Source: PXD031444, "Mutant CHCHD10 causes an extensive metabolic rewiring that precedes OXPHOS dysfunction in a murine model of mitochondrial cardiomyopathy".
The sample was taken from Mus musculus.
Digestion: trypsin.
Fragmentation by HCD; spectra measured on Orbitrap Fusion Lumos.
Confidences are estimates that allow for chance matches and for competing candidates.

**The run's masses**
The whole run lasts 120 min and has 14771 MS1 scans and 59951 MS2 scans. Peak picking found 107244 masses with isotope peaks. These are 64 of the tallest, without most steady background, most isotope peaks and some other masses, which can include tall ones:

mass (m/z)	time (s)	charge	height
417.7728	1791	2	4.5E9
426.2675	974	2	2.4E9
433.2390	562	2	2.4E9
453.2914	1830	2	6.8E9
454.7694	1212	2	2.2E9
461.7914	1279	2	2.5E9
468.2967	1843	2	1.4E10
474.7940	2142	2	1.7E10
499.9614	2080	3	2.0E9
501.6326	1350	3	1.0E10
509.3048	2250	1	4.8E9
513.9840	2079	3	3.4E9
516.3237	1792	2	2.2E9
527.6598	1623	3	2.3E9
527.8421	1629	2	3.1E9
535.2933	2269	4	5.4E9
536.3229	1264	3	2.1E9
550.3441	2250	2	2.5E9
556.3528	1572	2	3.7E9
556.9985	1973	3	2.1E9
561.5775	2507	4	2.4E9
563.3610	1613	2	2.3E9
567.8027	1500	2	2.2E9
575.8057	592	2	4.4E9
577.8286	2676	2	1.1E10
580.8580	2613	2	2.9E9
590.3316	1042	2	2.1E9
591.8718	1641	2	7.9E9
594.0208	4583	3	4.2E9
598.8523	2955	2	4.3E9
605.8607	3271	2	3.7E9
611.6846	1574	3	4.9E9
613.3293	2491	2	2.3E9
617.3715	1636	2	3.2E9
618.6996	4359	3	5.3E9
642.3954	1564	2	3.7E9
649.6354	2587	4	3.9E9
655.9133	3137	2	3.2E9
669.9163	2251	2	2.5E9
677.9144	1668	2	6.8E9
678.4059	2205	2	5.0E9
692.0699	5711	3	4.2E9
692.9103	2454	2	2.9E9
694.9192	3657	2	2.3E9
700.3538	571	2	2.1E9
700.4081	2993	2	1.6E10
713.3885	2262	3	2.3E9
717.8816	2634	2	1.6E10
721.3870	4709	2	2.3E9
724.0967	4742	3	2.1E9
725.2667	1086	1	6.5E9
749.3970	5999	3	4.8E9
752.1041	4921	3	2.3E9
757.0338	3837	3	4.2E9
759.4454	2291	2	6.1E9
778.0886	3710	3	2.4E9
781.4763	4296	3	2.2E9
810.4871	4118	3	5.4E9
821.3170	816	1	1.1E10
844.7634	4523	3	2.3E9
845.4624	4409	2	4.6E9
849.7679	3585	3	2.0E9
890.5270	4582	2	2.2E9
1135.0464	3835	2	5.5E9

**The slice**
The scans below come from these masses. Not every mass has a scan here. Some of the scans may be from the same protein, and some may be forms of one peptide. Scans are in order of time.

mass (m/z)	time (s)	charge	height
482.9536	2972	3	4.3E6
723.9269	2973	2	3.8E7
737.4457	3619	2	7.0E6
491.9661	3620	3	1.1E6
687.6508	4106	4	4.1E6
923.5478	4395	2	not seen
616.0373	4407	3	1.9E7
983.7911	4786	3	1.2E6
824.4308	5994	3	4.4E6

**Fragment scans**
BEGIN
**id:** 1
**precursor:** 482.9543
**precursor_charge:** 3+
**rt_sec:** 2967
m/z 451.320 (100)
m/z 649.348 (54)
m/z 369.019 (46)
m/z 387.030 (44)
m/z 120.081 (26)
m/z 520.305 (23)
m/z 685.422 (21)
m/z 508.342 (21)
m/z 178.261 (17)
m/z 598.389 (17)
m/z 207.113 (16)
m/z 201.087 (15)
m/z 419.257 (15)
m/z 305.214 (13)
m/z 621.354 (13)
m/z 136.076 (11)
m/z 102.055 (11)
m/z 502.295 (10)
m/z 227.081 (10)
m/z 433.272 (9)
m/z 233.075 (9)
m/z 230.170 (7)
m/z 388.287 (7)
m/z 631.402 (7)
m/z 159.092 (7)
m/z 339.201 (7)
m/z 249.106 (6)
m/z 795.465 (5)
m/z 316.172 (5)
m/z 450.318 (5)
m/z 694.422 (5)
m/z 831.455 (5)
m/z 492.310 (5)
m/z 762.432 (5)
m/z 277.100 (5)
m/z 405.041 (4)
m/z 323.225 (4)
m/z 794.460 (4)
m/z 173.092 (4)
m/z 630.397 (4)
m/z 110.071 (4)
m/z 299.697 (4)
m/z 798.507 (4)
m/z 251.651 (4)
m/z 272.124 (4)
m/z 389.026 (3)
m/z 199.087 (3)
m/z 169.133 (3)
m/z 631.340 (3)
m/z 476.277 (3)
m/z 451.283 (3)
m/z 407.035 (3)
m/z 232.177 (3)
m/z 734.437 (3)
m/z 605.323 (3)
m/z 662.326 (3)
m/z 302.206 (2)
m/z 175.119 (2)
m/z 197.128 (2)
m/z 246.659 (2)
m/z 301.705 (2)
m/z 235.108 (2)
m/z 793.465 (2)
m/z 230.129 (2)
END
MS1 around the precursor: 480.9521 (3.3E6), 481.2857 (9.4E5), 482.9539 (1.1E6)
Marked peaks: y1 (451.320), y2 (598.389), y2++ (299.697), y3 (685.422), y4 (798.507), b1 (419.257), b2 (520.305), b3 (649.348), b4 (762.432), b2-H2O (502.295), b3-H2O (631.340), b5-H2O (831.455), a2 (492.310), a3 (621.354), a4 (734.437), int(SF-CO) (207.113), int(SF) (235.108), imm(E) (102.055), imm(F) (120.081), intact tag (305.214)
Shortlist:
- (+304.21)-NTEISFK(+304.21) - 99%

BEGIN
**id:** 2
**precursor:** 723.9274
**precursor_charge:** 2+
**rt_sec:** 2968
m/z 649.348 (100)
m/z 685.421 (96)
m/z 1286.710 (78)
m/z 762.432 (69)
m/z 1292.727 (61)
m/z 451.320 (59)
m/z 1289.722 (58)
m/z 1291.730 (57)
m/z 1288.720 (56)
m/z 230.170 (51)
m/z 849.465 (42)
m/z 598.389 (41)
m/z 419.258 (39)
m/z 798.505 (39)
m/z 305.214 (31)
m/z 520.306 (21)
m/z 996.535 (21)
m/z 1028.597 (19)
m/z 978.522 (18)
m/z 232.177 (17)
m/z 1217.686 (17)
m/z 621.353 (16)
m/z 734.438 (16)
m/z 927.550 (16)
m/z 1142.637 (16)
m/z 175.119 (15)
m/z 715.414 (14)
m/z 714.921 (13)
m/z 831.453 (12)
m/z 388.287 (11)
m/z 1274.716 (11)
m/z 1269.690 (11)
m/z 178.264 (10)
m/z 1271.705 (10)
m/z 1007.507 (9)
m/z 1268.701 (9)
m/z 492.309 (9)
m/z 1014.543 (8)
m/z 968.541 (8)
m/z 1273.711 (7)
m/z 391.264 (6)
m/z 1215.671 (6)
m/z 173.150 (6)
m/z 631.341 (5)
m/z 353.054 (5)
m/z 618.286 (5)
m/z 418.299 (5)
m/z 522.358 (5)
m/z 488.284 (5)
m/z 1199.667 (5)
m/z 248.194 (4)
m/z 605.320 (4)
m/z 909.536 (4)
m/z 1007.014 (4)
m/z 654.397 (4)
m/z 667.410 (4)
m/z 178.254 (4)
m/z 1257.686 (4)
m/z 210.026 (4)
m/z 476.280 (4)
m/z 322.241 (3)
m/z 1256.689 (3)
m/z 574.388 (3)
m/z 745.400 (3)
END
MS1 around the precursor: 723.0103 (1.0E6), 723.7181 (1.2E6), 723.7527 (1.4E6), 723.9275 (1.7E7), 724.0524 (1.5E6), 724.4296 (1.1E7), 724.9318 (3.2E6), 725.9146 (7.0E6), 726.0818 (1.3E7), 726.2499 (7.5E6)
The same neutral mass as scan 1, in a different charge state and at about the same time. Recurring here: that scan's b1, b2, b3, b4, y1, y2, y3 and y4.
Marked peaks: y1 (451.320), y2 (598.389), y3 (685.421), y4 (798.505), y5 (927.550), y6 (1028.597), b1 (419.258), b2 (520.306), b3 (649.348), b4 (762.432), b5 (849.465), b6 (996.535), y3-H2O (667.410), y5-H2O (909.536), b3-H2O (631.341), b4-NH3 (745.400), b5-H2O (831.453), b6-H2O (978.522), a1 (391.264), a2 (492.309), a3 (621.353), a4 (734.438), a6 (968.541), precursor-H2O++ (714.921), precursor-NH3++ (715.414), intact tag (305.214)
Shortlist:
- (+304.21)-NTEISFK(+304.21) - 99%

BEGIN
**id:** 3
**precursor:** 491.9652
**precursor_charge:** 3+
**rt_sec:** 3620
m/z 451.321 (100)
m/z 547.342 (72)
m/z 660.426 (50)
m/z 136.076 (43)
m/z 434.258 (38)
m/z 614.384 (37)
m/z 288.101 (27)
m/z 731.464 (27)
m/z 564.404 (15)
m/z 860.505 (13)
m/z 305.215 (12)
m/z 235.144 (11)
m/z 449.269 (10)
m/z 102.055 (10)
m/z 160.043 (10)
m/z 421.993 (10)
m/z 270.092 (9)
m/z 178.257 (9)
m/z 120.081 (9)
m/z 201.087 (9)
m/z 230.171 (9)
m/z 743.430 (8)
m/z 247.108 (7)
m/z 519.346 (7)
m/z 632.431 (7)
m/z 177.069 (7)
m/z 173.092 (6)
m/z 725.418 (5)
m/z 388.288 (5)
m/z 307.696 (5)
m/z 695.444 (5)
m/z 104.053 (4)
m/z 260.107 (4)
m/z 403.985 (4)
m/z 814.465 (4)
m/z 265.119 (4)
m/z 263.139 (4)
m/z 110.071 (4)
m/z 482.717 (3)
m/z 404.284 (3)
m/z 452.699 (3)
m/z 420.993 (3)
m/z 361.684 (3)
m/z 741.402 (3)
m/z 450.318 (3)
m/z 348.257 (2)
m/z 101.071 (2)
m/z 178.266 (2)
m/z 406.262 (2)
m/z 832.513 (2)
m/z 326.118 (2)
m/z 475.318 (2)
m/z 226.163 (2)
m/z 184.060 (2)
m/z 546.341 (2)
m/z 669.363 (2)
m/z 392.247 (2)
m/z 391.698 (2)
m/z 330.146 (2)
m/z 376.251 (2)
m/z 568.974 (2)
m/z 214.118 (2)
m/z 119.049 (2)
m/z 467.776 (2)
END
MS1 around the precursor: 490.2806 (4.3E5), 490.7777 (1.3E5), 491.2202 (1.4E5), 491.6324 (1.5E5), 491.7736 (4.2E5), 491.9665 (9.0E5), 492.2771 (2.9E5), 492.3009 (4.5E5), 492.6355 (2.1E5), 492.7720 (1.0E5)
Marked peaks: y1 (451.321), y1++ (226.163), y2 (614.384), y2++ (307.696), y3 (743.430), y4 (814.465), b1 (434.258), b2 (547.342), b3 (660.426), b4 (731.464), b5 (860.505), y3-H2O (725.418), a1 (406.262), a2 (519.346), a3 (632.431), a5 (832.513), int(AE-CO) (173.092), int(AE) (201.087), imm(E) (102.055), imm(Y) (136.076), intact tag (305.215)
Shortlist:
- (+304.21)-ELLAEYK(+304.21) - 85%

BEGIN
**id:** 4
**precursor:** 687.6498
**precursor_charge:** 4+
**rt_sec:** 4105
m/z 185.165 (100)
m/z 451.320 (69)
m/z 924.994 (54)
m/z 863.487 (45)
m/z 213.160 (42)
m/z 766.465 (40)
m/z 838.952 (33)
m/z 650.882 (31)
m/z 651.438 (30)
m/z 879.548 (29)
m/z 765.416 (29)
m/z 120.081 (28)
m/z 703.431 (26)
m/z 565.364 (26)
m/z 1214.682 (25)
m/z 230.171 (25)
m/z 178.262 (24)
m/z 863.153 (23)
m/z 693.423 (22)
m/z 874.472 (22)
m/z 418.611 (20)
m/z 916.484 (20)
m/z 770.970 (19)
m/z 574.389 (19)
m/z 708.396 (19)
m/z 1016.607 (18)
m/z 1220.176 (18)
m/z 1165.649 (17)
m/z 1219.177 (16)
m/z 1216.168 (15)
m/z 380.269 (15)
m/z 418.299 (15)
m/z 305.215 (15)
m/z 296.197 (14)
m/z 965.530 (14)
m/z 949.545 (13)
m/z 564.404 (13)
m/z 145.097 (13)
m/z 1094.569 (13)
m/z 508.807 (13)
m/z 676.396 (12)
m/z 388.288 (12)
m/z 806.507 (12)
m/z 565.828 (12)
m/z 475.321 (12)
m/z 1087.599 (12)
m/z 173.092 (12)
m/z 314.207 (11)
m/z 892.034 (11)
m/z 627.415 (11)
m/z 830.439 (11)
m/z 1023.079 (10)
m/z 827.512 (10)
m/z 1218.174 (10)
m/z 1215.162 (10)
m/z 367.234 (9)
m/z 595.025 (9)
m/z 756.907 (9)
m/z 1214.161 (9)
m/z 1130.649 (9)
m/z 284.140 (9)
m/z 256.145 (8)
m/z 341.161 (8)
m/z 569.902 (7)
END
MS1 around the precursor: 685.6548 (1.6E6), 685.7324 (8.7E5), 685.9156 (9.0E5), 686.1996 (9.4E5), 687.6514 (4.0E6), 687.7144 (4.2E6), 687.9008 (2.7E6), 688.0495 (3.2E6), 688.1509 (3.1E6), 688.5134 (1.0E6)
Marked peaks: y1 (451.320), y4++ (569.902), y4+++ (380.269), y5++ (627.415), y5+++ (418.611), y8++ (770.970), y9++ (827.512), y10++ (892.034), y10+++ (595.025), y11++ (949.545), y12++ (1023.079), y13++ (1087.599), y15++ (1165.649), b1 (418.299), b2 (475.321), b3 (574.389), b4 (703.431), b6 (965.530), b7 (1094.569), imm(F) (120.081), intact tag (305.215)
Shortlist:
- (+304.21)-LGVEFDEITADDRK(+304.21)VK(+304.21) - 99%

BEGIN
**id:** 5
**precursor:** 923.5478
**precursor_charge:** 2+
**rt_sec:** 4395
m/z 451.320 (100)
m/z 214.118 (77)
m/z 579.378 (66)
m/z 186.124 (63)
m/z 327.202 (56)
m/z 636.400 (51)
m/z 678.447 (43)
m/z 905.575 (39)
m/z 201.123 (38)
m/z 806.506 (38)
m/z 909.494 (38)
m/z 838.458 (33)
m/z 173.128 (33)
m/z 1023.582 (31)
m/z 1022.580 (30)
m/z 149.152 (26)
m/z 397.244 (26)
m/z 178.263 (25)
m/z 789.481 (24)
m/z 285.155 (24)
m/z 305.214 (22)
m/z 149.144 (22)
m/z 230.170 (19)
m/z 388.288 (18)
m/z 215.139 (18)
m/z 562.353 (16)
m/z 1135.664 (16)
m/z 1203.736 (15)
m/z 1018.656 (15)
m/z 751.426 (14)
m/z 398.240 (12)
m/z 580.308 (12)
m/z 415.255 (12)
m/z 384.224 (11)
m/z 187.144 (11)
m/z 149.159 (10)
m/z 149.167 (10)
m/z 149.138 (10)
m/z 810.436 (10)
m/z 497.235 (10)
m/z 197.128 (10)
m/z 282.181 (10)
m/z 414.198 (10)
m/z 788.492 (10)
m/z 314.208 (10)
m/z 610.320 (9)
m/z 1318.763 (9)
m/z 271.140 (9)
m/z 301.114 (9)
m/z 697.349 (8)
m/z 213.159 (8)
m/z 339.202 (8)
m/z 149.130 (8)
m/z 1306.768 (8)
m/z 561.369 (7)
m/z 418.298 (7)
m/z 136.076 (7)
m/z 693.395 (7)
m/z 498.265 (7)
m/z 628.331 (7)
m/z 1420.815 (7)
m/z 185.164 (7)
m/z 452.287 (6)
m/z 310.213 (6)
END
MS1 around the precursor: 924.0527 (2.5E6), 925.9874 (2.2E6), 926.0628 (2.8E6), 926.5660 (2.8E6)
Marked peaks: y1 (451.320), y2 (579.378), y3 (678.447), y4 (806.506), y5 (905.575), y6 (1018.656), y9 (1203.736), y10 (1318.763), b2 (201.123), b3 (314.208), b4 (415.255), y2-H2O (561.369), y2-NH3 (562.353), y4-H2O (788.492), y4-NH3 (789.481), b4-H2O (397.244), b9-H2O (810.436), b11-H2O (1022.580), a2 (173.128), int(DGGA) (301.114), int(VQV) (327.202), intact tag (305.214), b11-H2O 13C (1023.582)
Shortlist:
- SIITLDGGALVQVQK(+304.21) - 90%

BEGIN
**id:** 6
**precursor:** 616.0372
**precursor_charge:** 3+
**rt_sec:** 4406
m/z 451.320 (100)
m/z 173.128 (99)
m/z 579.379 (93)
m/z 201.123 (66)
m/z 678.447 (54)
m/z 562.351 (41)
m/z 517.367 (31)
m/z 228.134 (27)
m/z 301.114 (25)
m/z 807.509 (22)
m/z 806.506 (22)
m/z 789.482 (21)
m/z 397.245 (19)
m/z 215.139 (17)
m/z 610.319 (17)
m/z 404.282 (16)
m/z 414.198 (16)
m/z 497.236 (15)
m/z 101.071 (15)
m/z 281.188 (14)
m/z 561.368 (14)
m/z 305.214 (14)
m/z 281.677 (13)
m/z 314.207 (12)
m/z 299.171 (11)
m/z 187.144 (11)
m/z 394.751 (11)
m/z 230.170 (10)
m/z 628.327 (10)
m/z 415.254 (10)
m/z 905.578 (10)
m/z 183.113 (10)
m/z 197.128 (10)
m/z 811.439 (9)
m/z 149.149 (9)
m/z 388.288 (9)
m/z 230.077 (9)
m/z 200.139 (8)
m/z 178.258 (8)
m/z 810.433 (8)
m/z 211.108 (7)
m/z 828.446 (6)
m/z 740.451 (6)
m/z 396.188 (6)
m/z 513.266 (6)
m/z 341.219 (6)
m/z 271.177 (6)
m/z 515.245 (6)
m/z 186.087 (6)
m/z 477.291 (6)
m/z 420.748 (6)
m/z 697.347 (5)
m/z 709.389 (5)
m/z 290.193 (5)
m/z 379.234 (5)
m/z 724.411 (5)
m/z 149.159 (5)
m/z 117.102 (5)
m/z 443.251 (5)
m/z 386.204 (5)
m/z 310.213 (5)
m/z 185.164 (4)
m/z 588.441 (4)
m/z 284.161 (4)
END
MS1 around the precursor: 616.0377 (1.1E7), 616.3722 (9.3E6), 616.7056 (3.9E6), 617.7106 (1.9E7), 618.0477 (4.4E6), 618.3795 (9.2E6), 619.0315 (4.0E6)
The same neutral mass as scan 5, in a different charge state and at about the same time. Shared peaks include scan 5's b2, b3, b4, y1, y2, y3, y4 and y5.
Marked peaks: y1 (451.320), y2 (579.379), y2++ (290.193), y3 (678.447), y4 (806.506), y5 (905.578), b2 (201.123), b3 (314.207), b4 (415.254), b9 (828.446), y2-H2O (561.368), y2-NH3 (562.351), y2-NH3++ (281.677), y4-NH3 (789.482), b2-H2O (183.113), b4-H2O (397.245), b9-H2O (810.433), a2 (173.128), int(GGA) (186.087), int(IT-CO) (187.144), int(IT-H2O) (197.128), int(VQ-CO) (200.139), int(IT) (215.139), int(VQ) (228.134), int(DGG) (230.077), int(GGAL) (299.171), int(DGGA) (301.114), int(LVQ) (341.219), int(ITLD) (443.251), imm(Q) (101.071), intact tag (305.214), y4 13C (807.509)
Shortlist:
- SIITLDGGALVQVQK(+304.21) - 99%

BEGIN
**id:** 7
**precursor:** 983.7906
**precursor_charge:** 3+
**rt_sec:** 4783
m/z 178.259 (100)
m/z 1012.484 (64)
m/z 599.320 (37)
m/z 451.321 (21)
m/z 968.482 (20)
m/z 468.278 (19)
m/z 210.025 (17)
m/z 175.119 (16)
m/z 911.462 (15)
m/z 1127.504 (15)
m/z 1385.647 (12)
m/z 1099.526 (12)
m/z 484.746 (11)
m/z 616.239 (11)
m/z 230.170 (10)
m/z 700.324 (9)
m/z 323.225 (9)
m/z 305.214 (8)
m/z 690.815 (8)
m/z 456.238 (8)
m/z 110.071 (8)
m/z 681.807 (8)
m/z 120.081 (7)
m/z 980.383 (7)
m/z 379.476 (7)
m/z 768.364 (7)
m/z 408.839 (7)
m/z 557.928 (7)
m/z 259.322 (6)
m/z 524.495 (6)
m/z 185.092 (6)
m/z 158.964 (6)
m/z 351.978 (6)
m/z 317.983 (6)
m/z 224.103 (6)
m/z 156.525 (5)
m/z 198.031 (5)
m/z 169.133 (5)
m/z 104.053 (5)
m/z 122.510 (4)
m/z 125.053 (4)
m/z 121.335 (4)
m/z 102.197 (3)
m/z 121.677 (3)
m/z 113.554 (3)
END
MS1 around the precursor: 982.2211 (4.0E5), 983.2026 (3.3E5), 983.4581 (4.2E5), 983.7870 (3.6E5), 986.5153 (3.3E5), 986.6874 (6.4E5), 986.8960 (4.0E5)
Marked peaks: y1 (175.119), y7 (768.364), y9 (1012.484), y10 (1127.504), b1 (468.278), b2 (599.320), b6 (911.462), b7 (968.482), b8 (1099.526), imm(M) (104.053), imm(F) (120.081), intact tag (305.214)
Shortlist:
- (+304.21)-YMPGSAGMDTTM(+15.99)TGVDPFTGNSAYR selected as M+2 - 85%

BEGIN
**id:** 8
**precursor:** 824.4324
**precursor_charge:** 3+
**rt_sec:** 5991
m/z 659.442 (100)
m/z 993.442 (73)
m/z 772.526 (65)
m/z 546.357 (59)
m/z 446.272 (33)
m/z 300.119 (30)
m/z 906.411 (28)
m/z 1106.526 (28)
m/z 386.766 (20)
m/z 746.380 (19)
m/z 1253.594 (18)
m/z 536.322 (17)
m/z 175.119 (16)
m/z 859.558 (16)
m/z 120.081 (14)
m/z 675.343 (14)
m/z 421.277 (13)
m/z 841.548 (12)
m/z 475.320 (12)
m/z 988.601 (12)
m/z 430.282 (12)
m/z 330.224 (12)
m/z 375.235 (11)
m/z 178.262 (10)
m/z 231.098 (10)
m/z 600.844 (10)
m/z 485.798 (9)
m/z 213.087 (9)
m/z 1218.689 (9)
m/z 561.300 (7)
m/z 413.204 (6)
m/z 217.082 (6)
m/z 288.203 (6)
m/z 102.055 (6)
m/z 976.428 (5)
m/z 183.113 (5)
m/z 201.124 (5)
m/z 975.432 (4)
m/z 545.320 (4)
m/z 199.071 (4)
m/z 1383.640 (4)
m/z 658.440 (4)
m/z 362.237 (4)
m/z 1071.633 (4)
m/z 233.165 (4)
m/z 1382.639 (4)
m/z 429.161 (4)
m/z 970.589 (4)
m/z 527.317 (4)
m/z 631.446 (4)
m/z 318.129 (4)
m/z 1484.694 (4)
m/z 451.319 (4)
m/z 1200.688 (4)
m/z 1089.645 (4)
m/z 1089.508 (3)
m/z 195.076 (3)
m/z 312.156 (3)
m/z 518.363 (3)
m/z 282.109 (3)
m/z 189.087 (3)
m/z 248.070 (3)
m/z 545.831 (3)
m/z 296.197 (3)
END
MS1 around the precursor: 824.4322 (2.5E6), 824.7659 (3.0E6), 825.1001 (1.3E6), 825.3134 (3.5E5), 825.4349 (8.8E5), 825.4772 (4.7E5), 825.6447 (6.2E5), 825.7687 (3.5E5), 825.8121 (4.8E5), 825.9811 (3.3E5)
Marked peaks: y1 (175.119), y2 (288.203), y3 (375.235), y4 (446.272), y5 (561.300), y6 (675.343), y7 (746.380), y8 (906.411), y9 (993.442), y10 (1106.526), y11 (1253.594), y12 (1382.639), b1 (362.237), b2 (475.320), b3 (546.357), b4 (659.442), b5 (772.526), b6 (859.558), b7 (988.601), b8 (1089.645), b9 (1218.689), y9-H2O (975.432), y10-NH3 (1089.508), b6-H2O (841.548), b7-H2O (970.589), b8-H2O (1071.633), b9-H2O (1200.688), a3 (518.363), a4 (631.446), int(LS-H2O) (183.113), int(SE-CO) (189.087), int(SE-H2O) (199.071), int(LS) (201.124), int(ET-H2O) (213.087), int(SE) (217.082), int(ET) (231.098), int(SC(+57.02)) (248.070), int(SET-H2O) (300.119), int(SET) (318.129), imm(E) (102.055), imm(F) (120.081), y9-H2O 13C (976.428), y12 13C (1383.640)
Shortlist:
- (+304.21)-GLAILSETEFLSC(+57.02)ANDASIR - 99%

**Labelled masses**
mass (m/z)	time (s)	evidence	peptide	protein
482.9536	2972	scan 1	(+304.21)-NTEISFK(+304.21)	Fabp4 (or a close relative)
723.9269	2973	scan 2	(+304.21)-NTEISFK(+304.21)	Fabp4 (or a close relative)
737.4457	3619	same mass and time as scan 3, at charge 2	(+304.21)-ELLAEYK(+304.21)	Suox
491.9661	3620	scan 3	(+304.21)-ELLAEYK(+304.21)	Suox
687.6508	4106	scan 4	(+304.21)-LGVEFDEITADDRK(+304.21)VK(+304.21)	Fabp4
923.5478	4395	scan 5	SIITLDGGALVQVQK(+304.21)	Fabp4
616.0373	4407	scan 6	SIITLDGGALVQVQK(+304.21)	Fabp4
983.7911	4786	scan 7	(+304.21)-YMPGSAGMDTTM(+15.99)TGVDPFTGNSAYR selected as M+2	Plaa
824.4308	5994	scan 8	(+304.21)-GLAILSETEFLSC(+57.02)ANDASIR	Plaa

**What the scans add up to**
- Scans 1, 2, 4, 5 and 6: 3 peptides of Fatty acid-binding protein, adipocyte (Fabp4, P04117). These scans cover residues 60-97 of its 132 residues. 1 of the peptides could also come from a close relative.
- Scans 7 and 8: 2 peptides of Phospholipase A-2-activating protein (Plaa, P27612). These scans cover residues 196-215 and 500-524 of its 794 residues.